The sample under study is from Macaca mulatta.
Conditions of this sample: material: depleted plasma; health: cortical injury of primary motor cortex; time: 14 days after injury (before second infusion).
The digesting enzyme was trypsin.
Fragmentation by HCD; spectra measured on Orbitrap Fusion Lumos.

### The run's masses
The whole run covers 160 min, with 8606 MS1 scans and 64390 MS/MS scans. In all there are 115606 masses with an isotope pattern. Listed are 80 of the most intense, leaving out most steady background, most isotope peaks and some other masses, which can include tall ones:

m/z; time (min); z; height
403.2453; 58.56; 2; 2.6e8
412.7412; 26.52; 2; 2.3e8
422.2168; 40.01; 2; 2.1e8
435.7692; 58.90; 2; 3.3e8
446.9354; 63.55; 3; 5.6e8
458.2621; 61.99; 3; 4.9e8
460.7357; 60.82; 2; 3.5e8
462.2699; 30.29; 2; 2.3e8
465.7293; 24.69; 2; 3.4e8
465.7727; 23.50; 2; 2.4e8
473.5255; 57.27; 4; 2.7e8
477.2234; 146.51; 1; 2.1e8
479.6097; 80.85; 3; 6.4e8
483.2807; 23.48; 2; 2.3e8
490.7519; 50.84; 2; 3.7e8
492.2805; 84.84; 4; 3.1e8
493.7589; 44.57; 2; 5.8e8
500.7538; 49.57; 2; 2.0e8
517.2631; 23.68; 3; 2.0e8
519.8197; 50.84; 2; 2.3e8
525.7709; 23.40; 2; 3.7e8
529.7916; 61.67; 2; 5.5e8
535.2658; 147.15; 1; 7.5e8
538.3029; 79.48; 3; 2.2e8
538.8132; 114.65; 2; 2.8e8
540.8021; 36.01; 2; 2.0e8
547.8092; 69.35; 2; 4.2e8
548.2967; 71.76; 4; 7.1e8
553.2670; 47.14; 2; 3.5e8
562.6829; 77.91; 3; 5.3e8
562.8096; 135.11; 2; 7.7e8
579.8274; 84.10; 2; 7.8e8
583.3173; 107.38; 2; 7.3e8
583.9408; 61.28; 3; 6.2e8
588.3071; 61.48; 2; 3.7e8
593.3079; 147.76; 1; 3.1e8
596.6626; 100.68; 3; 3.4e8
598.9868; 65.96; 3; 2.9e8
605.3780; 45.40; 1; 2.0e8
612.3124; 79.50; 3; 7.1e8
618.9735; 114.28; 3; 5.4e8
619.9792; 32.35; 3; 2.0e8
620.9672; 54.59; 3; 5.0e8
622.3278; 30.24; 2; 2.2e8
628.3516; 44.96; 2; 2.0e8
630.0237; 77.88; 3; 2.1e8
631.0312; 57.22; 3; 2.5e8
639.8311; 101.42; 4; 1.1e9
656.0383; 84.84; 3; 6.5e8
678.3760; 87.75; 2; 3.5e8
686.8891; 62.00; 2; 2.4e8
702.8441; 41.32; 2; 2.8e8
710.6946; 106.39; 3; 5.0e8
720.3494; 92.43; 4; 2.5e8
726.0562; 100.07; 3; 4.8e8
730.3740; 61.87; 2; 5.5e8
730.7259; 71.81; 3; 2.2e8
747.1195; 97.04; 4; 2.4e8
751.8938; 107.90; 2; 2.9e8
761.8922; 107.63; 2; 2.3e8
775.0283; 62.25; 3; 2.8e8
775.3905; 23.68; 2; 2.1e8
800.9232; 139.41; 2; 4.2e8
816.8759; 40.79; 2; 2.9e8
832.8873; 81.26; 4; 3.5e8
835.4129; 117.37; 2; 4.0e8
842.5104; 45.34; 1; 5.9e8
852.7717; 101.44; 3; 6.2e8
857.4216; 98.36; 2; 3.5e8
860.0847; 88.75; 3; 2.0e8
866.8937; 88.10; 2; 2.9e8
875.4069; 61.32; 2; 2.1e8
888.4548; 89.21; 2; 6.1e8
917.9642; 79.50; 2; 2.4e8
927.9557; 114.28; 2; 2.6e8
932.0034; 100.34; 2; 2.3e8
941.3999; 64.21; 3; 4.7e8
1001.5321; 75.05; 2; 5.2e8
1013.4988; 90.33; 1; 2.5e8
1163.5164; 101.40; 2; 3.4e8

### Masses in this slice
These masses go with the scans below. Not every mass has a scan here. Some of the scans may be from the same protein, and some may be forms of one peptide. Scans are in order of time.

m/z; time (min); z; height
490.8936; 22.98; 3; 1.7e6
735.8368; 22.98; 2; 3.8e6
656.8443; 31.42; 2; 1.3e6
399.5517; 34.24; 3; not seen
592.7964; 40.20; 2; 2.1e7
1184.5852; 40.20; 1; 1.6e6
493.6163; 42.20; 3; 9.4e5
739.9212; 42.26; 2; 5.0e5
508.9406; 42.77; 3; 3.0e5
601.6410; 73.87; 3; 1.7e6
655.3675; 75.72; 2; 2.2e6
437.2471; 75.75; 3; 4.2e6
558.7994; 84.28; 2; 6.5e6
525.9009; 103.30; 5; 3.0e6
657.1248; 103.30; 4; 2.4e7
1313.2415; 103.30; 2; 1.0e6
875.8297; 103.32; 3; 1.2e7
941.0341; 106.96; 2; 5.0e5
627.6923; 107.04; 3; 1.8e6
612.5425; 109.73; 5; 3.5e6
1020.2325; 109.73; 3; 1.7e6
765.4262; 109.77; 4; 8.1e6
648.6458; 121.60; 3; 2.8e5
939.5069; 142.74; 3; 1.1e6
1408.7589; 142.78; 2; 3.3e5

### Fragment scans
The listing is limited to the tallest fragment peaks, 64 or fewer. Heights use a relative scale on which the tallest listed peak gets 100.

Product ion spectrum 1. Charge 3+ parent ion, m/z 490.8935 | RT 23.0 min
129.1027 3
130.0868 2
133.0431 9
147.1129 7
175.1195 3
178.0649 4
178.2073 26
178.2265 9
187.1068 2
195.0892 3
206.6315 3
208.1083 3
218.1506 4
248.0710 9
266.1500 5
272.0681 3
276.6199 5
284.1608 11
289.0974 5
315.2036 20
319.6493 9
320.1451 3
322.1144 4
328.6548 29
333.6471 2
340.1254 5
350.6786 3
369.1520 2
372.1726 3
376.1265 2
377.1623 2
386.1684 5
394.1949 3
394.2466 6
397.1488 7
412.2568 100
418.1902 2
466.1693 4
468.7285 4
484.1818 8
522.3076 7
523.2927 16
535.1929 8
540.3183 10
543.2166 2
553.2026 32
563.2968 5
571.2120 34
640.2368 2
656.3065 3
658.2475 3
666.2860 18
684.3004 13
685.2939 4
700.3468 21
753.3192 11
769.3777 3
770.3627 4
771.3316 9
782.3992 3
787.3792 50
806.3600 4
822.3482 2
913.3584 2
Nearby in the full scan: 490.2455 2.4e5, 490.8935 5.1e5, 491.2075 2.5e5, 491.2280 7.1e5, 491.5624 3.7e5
Peak labels: 147.11 is y1, 218.15 is y2, 315.20 is y3, 412.26 is y4, 206.63 is y4 2+, 540.32 is y5, 700.35 is y6, 350.68 is y6 2+, 787.38 is y7, 394.19 is y7 2+, 340.13 is b3, 397.15 is b4, 484.18 is b5, 571.21 is b6, 684.30 is b7, 771.33 is b8, 386.17 is b8 2+, 129.10 is y1-H2O, 130.09 is y1-NH3, 394.25 is y4-H2O, 523.29 is y5-NH3, 769.38 is y7-H2O, 770.36 is y7-NH3, 322.11 is b3-H2O, 466.17 is b5-H2O, 553.20 is b6-H2O, 666.29 is b7-H2O, 333.65 is b7-H2O 2+, 753.32 is b8-H2O, 377.16 is b8-H2O 2+, 913.36 is b9-H2O, 369.15 is a4, 543.22 is a6, 656.31 is a7, 195.09 is int HG, 248.07 is int SC[Carbamidomethyl], 266.15 is int PPA, 289.10 is int C[Carbamidomethyl]Q, 133.04 is Imm-C(cam)
First choice: SDHGSSISC[Carbamidomethyl]QPPAK (0.99)

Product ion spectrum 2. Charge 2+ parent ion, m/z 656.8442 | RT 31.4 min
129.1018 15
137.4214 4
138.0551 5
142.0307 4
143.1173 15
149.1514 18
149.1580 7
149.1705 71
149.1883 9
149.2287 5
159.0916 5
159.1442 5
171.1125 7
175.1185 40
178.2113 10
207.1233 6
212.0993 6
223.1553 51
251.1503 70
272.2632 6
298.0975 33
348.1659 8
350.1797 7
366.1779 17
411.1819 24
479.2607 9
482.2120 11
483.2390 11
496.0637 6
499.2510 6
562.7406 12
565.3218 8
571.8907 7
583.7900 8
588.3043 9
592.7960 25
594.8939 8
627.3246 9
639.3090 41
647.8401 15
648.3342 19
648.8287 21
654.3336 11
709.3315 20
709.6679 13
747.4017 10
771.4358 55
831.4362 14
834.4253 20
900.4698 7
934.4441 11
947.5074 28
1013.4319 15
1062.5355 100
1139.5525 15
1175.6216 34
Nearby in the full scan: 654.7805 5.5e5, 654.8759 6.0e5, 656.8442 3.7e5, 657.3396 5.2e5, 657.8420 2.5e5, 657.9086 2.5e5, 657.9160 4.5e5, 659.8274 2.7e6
Peak labels: 834.43 is y7, 947.51 is y8, 1062.54 is y9, 1175.62 is y10, 251.15 is b2, 366.18 is b3, 479.26 is b4, 583.79 is b10 2+, 129.10 is y1-H2O, 348.17 is b3-H2O, 223.16 is a2, 647.84 is prec-H2O 2+, 648.33 is prec-NH3 2+
First choice: HLDLSGNC[Carbamidomethyl]LRK (0.99)

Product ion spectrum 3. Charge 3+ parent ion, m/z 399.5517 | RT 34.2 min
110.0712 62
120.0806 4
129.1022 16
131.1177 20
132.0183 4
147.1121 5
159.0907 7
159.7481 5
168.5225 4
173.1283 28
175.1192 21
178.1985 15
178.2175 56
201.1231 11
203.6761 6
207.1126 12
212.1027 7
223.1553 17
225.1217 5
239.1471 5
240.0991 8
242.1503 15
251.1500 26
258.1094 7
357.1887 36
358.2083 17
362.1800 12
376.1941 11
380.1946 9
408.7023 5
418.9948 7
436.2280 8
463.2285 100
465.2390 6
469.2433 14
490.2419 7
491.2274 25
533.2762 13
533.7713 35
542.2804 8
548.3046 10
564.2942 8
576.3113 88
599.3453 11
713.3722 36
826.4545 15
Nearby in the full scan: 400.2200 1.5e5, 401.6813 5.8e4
Peak labels: 175.12 is y1, 376.19 is y3, 463.23 is y4, 576.31 is y5, 713.37 is y6, 357.19 is y6 2+, 826.45 is y7, 542.28 is y9 2+, 242.15 is b2, 469.24 is y8-H2O 2+, 533.28 is y9-H2O 2+, 533.77 is y9-NH3 2+, 225.12 is b2-NH3, 173.13 is int LS-CO, 201.12 is int LS, 223.16 is int LH-CO, 240.10 is int QE-H2O, 251.15 is int LH, 258.11 is int QE, 362.18 is int ELH-H2O, 380.19 is int ELH, 110.07 is Imm-H
First choice: LQELHLSSNR (0.99)

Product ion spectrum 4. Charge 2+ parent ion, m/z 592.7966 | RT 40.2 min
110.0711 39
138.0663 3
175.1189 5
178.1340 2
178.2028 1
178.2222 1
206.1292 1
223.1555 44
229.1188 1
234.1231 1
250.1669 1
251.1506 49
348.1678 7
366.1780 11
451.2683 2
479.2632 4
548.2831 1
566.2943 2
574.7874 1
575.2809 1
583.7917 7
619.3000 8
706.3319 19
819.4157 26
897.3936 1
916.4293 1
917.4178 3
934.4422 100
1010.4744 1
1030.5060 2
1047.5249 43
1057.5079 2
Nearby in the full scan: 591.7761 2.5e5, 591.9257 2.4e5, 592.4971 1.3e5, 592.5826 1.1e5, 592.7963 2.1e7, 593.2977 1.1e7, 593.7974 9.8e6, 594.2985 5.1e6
Compared with scan 2, this peptide measures about 128.10 Da lighter. Recurring here: that scan's b2, b3 and b4. Shifted by that mass: scan 2's y7 to 706.33 (y6 here), y8 to 819.42 (y7 here), y9 to 934.44 (y8 here), y10 to 1047.52 (y9 here).
Peak labels: 175.12 is y1, 619.30 is y5, 706.33 is y6, 819.42 is y7, 934.44 is y8, 1047.52 is y9, 251.15 is b2, 366.18 is b3, 479.26 is b4, 566.29 is b5, 897.39 is b8, 1010.47 is b9, 916.43 is y8-H2O, 917.42 is y8-NH3, 1030.51 is y9-NH3, 348.17 is b3-H2O, 548.28 is b5-H2O, 223.16 is a2, 451.27 is a4, 583.79 is prec-H2O 2+, 229.12 is int LD, 110.07 is Imm-H
First choice: HLDLSGNC[Carbamidomethyl]LR (0.99)

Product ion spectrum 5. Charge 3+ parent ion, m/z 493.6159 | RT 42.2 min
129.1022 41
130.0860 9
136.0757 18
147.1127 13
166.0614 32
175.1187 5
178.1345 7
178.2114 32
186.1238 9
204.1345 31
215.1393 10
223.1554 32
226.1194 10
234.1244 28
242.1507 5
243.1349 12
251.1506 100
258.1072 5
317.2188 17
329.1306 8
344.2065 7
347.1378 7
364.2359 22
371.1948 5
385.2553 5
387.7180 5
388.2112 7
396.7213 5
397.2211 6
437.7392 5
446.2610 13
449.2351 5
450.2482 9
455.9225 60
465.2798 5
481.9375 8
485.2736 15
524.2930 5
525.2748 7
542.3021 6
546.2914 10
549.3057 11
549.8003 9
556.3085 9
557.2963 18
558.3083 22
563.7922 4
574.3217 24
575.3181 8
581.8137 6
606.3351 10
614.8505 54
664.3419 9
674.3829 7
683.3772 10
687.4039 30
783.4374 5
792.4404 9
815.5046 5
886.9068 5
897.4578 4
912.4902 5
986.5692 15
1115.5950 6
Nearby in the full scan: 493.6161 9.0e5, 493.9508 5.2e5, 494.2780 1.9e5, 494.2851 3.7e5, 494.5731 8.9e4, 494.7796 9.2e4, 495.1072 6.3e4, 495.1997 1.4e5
Peak labels: 147.11 is y1, 204.13 is y2, 317.22 is y3, 446.26 is y4, 574.32 is y5, 687.40 is y6, 344.21 is y6 2+, 815.50 is y7, 465.28 is y8 2+, 986.57 is y9, 1115.60 is y10, 558.31 is y10 2+, 614.85 is y11 2+, 683.38 is y12 2+, 455.92 is y12 3+, 251.15 is b2, 364.24 is b3, 664.34 is b6, 792.44 is b7, 396.72 is b7 2+, 581.81 is b10 2+, 129.10 is y1-H2O, 130.09 is y1-NH3, 186.12 is y2-H2O, 556.31 is y5-H2O, 557.30 is y5-NH3, 485.27 is y9-NH3 2+, 549.31 is y10-H2O 2+, 549.80 is y10-NH3 2+, 606.34 is y11-NH3 2+, 674.38 is y12-H2O 2+, 387.72 is b7-H2O 2+, 388.21 is b7-NH3 2+, 223.16 is a2, 215.14 is int LE-CO, 242.15 is int LQ, 243.13 is int LE, 258.11 is int QE, 371.19 is int LQE
First choice: LHLEGNKLQELGK (0.99)

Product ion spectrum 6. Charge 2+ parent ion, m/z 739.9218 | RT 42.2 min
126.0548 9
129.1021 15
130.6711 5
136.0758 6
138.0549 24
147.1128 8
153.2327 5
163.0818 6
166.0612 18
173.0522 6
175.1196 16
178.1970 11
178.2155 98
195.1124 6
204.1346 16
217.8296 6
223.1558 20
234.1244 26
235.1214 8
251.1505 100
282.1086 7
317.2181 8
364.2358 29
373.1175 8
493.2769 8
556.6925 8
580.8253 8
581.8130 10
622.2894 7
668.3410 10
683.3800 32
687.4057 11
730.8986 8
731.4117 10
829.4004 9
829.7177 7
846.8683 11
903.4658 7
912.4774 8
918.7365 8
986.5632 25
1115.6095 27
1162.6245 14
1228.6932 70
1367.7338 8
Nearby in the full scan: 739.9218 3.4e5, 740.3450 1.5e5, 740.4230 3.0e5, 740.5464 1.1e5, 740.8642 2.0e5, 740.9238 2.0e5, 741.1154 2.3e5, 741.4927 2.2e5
The same neutral mass as scan 5, at another charge and at about the same time. Recurring here: scan 5's b10 2+, y1, y2, y3, y6, y9, y10 and y12 2+.
Peak labels: 147.11 is y1, 204.13 is y2, 317.22 is y3, 687.41 is y6, 986.56 is y9, 1115.61 is y10, 1228.69 is y11, 683.38 is y12 2+, 251.15 is b2, 364.24 is b3, 493.28 is b4, 1162.62 is b10, 581.81 is b10 2+, 129.10 is y1-H2O, 223.16 is a2, 731.41 is prec-NH3 2+
First choice: LHLEGNKLQELGK (0.99)

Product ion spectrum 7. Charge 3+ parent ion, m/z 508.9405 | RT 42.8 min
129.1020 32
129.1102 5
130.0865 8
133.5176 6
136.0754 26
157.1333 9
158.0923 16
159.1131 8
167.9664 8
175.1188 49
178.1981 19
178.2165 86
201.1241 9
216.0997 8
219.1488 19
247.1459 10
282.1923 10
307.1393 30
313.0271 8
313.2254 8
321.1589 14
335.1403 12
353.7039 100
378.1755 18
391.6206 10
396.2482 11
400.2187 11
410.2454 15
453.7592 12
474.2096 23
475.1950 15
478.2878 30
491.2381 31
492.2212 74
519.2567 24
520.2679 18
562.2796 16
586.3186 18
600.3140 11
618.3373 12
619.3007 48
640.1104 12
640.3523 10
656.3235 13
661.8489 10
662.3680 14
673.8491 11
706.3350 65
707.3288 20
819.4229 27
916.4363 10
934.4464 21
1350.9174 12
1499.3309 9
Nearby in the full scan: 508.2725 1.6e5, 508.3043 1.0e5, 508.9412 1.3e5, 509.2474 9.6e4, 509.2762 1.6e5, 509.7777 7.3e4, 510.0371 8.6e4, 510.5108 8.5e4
Against scan 4, this peptide measures about 340.22 Da heavier. Shared peaks include that scan's y1, y5, y6, y7 and y8.
Peak labels: 175.12 is y1, 562.28 is y4, 619.30 is y5, 706.34 is y6, 819.42 is y7, 934.45 is y8, 478.29 is b4, 353.70 is b6 2+, 410.25 is b7 2+, 453.76 is b8 2+, 158.09 is y1-NH3, 916.44 is y8-H2O, 661.85 is y11-H2O 2+, 157.13 is a2
First choice: ALRHLDLSGNC[Carbamidomethyl]LR (0.99)

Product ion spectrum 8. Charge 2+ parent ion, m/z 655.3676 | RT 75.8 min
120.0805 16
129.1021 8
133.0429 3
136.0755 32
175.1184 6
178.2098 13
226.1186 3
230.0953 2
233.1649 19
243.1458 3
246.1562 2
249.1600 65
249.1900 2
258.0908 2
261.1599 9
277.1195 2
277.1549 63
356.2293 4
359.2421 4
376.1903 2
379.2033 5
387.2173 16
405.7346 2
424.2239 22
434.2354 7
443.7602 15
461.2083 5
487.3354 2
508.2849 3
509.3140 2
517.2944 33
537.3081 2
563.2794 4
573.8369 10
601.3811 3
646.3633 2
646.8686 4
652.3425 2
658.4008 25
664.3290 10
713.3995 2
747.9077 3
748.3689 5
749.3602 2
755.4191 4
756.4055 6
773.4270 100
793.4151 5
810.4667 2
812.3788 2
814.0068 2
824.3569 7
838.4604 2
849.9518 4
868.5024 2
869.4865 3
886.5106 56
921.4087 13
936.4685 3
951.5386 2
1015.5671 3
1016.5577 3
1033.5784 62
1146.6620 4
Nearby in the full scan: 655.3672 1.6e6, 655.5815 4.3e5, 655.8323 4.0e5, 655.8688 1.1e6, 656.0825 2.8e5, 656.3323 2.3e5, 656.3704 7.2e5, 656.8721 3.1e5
Peak labels: 175.12 is y1, 246.16 is y2, 359.24 is y3, 487.34 is y4, 601.38 is y5, 658.40 is y6, 773.43 is y7, 387.22 is y7 2+, 886.51 is y8, 443.76 is y8 2+, 1033.58 is y9, 517.29 is y9 2+, 1146.66 is y10, 573.84 is y10 2+, 277.15 is b2, 424.22 is b3, 537.31 is b4, 756.41 is y7-NH3, 869.49 is y8-NH3, 1016.56 is y9-NH3, 249.16 is a2, 509.31 is a4, 646.36 is prec-H2O 2+, 233.16 is int LF-CO, 243.15 is int NK, 261.16 is int LF, 356.23 is int NKL, 376.19 is int FLN[Deamidated], 120.08 is Imm-F, 136.08 is Imm-Y, 646.87 is prec-H2O 2+ isotope
First choice: YLFLN[Deamidated]GNKLAR (0.99)

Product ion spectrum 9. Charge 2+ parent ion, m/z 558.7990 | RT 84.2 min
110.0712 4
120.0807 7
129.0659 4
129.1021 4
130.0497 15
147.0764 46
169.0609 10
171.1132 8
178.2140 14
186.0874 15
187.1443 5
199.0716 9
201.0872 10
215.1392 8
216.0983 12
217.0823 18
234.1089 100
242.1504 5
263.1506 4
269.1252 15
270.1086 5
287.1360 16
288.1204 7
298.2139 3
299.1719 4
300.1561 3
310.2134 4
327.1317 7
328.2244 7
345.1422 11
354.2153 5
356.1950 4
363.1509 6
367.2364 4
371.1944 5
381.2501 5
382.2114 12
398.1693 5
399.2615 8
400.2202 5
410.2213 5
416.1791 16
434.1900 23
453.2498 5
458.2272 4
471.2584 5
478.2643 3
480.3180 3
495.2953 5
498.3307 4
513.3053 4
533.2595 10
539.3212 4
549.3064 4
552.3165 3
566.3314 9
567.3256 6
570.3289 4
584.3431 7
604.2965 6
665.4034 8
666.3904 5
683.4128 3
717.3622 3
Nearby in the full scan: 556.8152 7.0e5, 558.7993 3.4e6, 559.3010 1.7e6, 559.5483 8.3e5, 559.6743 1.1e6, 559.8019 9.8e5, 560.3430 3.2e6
Peak labels: 147.08 is y1, 234.11 is y2, 363.15 is y3, 434.19 is y4, 533.26 is y5, 604.30 is y6, 186.09 is b2, 287.14 is b3, 400.22 is b4, 513.31 is b5, 584.34 is b6, 683.41 is b7, 129.07 is y1-H2O, 130.05 is y1-NH3, 216.10 is y2-H2O, 217.08 is y2-NH3, 345.14 is y3-H2O, 416.18 is y4-H2O, 169.06 is b2-NH3, 269.13 is b3-H2O, 270.11 is b3-NH3, 382.21 is b4-H2O, 495.30 is b5-H2O, 566.33 is b6-H2O, 665.40 is b7-H2O, 666.39 is b7-NH3, 171.11 is int AV, 187.14 is int TL-CO, 201.09 is int AE, 215.14 is int TL, 242.15 is int AVA, 288.12 is int AES, 298.21 is int LLA, 300.16 is int VAE, 310.21 is int TLL-H2O, 328.22 is int TLL, 371.19 is int AVAE, 399.26 is int TLLA
First choice: GQTLLAVAESQ (0.99)

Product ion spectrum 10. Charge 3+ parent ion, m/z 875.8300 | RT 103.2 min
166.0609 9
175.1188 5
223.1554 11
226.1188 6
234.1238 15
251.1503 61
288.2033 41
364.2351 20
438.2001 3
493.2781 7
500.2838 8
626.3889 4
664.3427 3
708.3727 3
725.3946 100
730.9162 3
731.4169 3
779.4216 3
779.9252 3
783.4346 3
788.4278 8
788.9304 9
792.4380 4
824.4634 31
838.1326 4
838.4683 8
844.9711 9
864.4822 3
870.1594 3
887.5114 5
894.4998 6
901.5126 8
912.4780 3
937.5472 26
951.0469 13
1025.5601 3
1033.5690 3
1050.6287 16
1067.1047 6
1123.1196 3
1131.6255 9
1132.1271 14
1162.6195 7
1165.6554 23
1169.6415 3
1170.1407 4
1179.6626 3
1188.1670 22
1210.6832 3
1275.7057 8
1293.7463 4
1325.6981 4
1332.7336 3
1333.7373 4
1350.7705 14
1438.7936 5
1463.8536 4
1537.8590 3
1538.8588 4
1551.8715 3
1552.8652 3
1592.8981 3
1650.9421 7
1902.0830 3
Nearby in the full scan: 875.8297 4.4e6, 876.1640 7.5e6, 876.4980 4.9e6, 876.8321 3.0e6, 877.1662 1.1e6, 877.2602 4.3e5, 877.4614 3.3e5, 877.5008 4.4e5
Compared with scan 6, this peptide measures about 1146.64 Da heavier. The peaks in common include scan 6's b2, b3, b4 and b10. Moved by the same mass: that scan's y1 to 1293.75 (y11 here), y2 to 1350.77 (y12 here), y3 to 1463.85 (y13 here).
Peak labels: 175.12 is y1, 288.20 is y2, 500.28 is y4, 725.39 is y6, 824.46 is y7, 937.55 is y8, 1050.63 is y9, 1165.66 is y10, 1293.75 is y11, 1350.77 is y12, 1463.85 is y13, 1592.90 is y14, 1067.10 is y19 2+, 1131.63 is y20 2+, 1188.17 is y21 2+, 838.13 is y22 3+, 251.15 is b2, 364.24 is b3, 493.28 is b4, 664.34 is b6, 792.44 is b7, 1033.57 is b9, 1162.62 is b10, 1275.71 is b11, 1332.73 is b12, 730.92 is b13 2+, 788.43 is b14 2+, 844.97 is b15 2+, 901.51 is b16 2+, 951.05 is b17 2+, 1169.64 is b21 2+, 708.37 is y6-NH3, 1333.74 is y12-NH3, 1123.12 is y20-NH3 2+, 1179.66 is y21-NH3 2+, 887.51 is b8-H2O, 779.42 is b14-H2O 2+, 223.16 is a2, 870.16 is prec-NH3 3+, 226.12 is int PQ, 438.20 is int PQPD, 731.42 is b13 2+ isotope, 779.93 is b14-H2O 2+ isotope, 788.93 is b14 2+ isotope, 838.47 is y22 3+ isotope, 1132.13 is y20 2+ isotope, 1170.14 is b21 2+ isotope
First choice: LHLEGNKLQELGKDLLVPQPDLR (0.99)

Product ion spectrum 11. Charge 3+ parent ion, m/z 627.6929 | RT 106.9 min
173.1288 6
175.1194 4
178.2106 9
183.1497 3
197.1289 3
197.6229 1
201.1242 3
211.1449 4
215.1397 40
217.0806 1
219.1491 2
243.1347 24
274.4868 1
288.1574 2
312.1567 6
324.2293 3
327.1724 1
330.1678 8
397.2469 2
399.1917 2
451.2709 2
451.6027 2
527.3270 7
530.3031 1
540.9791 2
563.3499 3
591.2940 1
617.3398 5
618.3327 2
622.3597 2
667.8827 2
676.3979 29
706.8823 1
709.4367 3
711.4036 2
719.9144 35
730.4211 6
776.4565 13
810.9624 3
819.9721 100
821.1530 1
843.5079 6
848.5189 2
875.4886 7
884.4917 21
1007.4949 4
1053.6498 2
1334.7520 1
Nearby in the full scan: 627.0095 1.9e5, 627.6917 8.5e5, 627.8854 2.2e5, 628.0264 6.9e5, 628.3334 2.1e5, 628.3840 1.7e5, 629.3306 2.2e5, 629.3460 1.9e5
Peak labels: 175.12 is y1, 709.44 is y6, 563.35 is y9 2+, 676.40 is y11 2+, 719.91 is y12 2+, 776.46 is y13 2+, 819.97 is y14 2+, 884.49 is y15 2+, 243.13 is b2, 330.17 is b3, 848.52 is y7-NH3, 1334.75 is y11-NH3, 667.88 is y11-NH3 2+, 711.40 is y12-NH3 2+, 810.96 is y14-H2O 2+, 875.49 is y15-H2O 2+, 312.16 is b3-H2O, 215.14 is a2, 173.13 is int SL-CO, 197.13 is int PV, 201.12 is int SL, 217.08 is int ES, 288.16 is int SLS
First choice: LESLSPEFLRPVPQLR (0.99)

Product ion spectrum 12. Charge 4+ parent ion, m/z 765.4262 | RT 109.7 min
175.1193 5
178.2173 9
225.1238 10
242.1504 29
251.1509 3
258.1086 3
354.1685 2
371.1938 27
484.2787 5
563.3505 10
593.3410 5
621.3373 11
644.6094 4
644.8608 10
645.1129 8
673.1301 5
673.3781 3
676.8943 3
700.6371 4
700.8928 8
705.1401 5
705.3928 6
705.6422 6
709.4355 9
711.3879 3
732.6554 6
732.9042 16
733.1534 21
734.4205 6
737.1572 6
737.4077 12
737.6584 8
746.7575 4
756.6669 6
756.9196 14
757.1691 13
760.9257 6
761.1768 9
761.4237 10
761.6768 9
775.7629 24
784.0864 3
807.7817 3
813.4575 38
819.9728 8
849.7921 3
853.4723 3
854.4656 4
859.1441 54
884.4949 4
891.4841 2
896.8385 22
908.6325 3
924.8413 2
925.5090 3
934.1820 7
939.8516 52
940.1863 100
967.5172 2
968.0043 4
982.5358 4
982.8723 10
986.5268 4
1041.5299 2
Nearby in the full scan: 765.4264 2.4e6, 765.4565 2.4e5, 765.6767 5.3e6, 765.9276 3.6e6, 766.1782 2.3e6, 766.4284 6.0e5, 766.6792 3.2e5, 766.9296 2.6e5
Compared with scan 11, the neutral mass is about 1177.62 Da heavier. Shared peaks include scan 11's y1, y6, y9 2+, y14 2+ and y15 2+.
Peak labels: 175.12 is y1, 709.44 is y6, 563.35 is y9 2+, 819.97 is y14 2+, 884.49 is y15 2+, 746.76 is y19 3+, 775.76 is y20 3+, 813.46 is y21 3+, 859.14 is y22 3+, 896.84 is y23 3+, 939.85 is y24 3+, 705.14 is y24 4+, 982.54 is y25 3+, 737.16 is y25 4+, 242.15 is b2, 371.19 is b3, 484.28 is b4, 621.34 is b5, 734.42 is b6, 854.47 is b15 2+, 784.09 is b20 3+, 225.12 is b2-NH3, 354.17 is b3-NH3, 593.34 is a5, 760.93 is prec-H2O 4+, 761.18 is prec-NH3 4+, 251.15 is int LH, 258.11 is int QE, 705.39 is y24 4+ isotope, 705.64 is y24 4+ 2nd isotope, 737.41 is y25 4+ isotope, 737.66 is y25 4+ 2nd isotope, 761.42 is prec-NH3 4+ isotope, 761.68 is prec-NH3 4+ 2nd isotope, 940.19 is y24 3+ isotope, 982.87 is y25 3+ isotope
First choice: LQELHLSSNRLESLSPEFLRPVPQLR (0.99)

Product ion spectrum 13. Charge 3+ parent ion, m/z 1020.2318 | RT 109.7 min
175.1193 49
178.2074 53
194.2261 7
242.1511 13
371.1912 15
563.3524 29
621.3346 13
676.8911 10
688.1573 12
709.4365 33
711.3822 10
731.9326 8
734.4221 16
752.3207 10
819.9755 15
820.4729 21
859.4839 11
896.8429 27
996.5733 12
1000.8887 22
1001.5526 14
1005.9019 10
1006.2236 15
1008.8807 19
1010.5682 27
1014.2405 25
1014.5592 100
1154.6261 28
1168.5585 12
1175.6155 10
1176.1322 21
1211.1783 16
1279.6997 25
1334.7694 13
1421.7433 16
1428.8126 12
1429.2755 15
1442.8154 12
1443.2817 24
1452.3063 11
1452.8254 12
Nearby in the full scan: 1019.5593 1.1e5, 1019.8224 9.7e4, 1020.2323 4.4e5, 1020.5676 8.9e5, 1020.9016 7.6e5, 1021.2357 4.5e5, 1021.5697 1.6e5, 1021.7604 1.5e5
The same neutral mass as scan 12, in a different charge state and at about the same time. The peaks in common include that scan's b3, b5, b6, y1, y6, y9 2+, y14 2+ and y23 3+.
Peak labels: 175.12 is y1, 709.44 is y6, 563.35 is y9 2+, 819.98 is y14 2+, 896.84 is y23 3+, 242.15 is b2, 371.19 is b3, 621.33 is b5, 734.42 is b6, 1175.62 is b20 2+, 1442.82 is b25 2+, 1334.77 is y11-NH3, 1010.57 is y17-NH3 2+, 1154.63 is y20-NH3 2+, 1211.18 is y21-NH3 2+, 1279.70 is y22-NH3 2+, 1014.24 is prec-H2O 3+, 1014.56 is prec-NH3 3+, 820.47 is y14 2+ isotope
First choice: LQELHLSSNRLESLSPEFLRPVPQLR (0.90)

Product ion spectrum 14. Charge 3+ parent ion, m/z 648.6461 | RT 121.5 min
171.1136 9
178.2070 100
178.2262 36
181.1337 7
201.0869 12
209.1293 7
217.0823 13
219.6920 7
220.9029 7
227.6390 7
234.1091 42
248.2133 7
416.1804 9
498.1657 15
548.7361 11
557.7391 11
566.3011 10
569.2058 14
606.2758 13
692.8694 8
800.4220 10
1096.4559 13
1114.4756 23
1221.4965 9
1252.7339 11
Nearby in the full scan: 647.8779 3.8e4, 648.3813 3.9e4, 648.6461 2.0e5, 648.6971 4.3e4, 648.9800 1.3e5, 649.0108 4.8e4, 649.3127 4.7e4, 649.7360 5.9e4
Peak labels: 234.11 is y2, 498.17 is b5, 569.21 is b6, 1114.48 is b11, 557.74 is b11 2+, 217.08 is y2-NH3, 416.18 is y4-H2O, 1096.46 is b11-H2O, 548.74 is b11-H2O 2+
First choice: C[Pyro-carbamidomethyl]AGPEAMKGQTLLAVAESQ (0.35)

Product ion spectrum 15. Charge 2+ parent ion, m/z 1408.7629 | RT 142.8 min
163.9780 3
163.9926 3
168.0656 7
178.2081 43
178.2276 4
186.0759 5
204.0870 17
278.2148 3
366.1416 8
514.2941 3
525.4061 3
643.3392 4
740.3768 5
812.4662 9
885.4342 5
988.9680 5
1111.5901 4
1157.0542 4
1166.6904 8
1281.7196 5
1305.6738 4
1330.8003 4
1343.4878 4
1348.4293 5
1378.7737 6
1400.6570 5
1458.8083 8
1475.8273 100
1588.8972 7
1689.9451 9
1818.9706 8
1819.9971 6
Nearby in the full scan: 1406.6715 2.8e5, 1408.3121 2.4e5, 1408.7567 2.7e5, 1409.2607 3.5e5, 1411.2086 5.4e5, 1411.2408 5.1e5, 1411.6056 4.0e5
Peak labels: 812.47 is y7, 1166.69 is y10, 1281.72 is y11, 1378.77 is y12, 1475.83 is y13, 1588.90 is y14, 1689.95 is y15, 514.29 is b5, 643.34 is b6, 885.43 is b8, 1458.81 is y13-NH3
First choice: TLDLAENQLETLPPDLLQGPLQLER (0.90)

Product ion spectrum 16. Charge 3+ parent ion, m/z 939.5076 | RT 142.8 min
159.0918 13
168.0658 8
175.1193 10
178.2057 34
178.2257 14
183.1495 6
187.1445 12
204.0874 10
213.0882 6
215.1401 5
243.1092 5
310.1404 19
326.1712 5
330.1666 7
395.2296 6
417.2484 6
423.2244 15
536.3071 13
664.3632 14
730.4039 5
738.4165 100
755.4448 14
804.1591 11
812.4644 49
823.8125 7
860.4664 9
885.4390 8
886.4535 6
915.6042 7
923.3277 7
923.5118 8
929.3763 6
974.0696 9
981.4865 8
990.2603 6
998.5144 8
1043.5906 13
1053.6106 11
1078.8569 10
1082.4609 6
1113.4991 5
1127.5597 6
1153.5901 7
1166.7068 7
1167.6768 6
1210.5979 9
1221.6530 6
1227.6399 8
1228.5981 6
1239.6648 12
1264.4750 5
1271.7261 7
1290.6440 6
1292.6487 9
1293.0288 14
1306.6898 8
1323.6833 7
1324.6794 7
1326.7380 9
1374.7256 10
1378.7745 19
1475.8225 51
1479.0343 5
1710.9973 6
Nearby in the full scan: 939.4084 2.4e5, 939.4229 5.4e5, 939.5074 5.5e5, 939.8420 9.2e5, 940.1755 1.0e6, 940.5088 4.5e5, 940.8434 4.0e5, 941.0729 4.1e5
Same neutral mass as scan 15, in a different charge state and at about the same time. Shared peaks include that scan's b8, y7, y10, y12 and y13.
Peak labels: 175.12 is y1, 417.25 is y3, 755.44 is y6, 812.46 is y7, 1053.61 is y9, 1166.71 is y10, 1378.77 is y12, 1475.82 is y13, 738.42 is y13 2+, 215.14 is b2, 330.17 is b3, 885.44 is b8, 998.51 is b9, 1127.56 is b10, 1228.60 is b11, 981.49 is b9-NH3, 1210.60 is b11-H2O, 1323.68 is b12-H2O, 1324.68 is b12-NH3, 187.14 is a2, 213.09 is int PD, 243.11 is int NQ, 310.14 is int PPD, 326.17 is int PDL, 423.22 is int LPPD, 536.31 is int PPDLL
First choice: TLDLAENQLETLPPDLLQGPLQLER (0.99)

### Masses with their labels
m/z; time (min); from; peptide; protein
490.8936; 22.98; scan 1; SDHGSSISC[Carbamidomethyl]QPPAK; LRG1
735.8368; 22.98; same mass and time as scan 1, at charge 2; SDHGSSISC[Carbamidomethyl]QPPAK; LRG1
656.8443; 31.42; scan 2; HLDLSGNC[Carbamidomethyl]LRK; LRG1
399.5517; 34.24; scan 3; LQELHLSSNR; LRG1
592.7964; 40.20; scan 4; HLDLSGNC[Carbamidomethyl]LR; LRG1
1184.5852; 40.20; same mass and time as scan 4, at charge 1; HLDLSGNC[Carbamidomethyl]LR; LRG1
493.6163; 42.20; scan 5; LHLEGNKLQELGK; LRG1
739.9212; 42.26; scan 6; LHLEGNKLQELGK; LRG1
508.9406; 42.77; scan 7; ALRHLDLSGNC[Carbamidomethyl]LR; LRG1
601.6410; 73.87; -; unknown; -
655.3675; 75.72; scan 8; YLFLN[Deamidated]GNKLAR; LRG1
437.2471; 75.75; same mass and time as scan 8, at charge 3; YLFLN[Deamidated]GNKLAR; LRG1
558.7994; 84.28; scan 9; GQTLLAVAESQ; LRG1
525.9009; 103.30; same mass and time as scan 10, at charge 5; LHLEGNKLQELGKDLLVPQPDLR; LRG1
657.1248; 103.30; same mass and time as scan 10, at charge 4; LHLEGNKLQELGKDLLVPQPDLR; LRG1
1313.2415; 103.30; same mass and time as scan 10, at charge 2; LHLEGNKLQELGKDLLVPQPDLR; LRG1
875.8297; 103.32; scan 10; LHLEGNKLQELGKDLLVPQPDLR; LRG1
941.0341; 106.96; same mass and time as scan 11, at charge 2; LESLSPEFLRPVPQLR; LRG1
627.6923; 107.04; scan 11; LESLSPEFLRPVPQLR; LRG1
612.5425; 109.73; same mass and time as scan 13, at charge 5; LQELHLSSNRLESLSPEFLRPVPQLR; LRG1
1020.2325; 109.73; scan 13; LQELHLSSNRLESLSPEFLRPVPQLR; LRG1
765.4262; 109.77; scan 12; LQELHLSSNRLESLSPEFLRPVPQLR; LRG1
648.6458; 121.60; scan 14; C[Pyro-carbamidomethyl]AGPEAMKGQTLLAVAESQ (only a guess); LRG1, if the peptide is right
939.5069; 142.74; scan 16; TLDLAENQLETLPPDLLQGPLQLER; LRG1
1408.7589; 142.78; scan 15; TLDLAENQLETLPPDLLQGPLQLER; LRG1

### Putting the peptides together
- Scans 1, 2, 3, 4, 5, 6, 7, 8, 9, 10, 11, 12, 13, 15 and 16: 12 peptides of Leucine rich alpha-2-glycoprotein 1 (LRG1, F7HCV8). These scans cover residues 84-97, 130-155, 201-214, 228-286 and 373-383 of its 383 residues. Scan 14 may belong here too.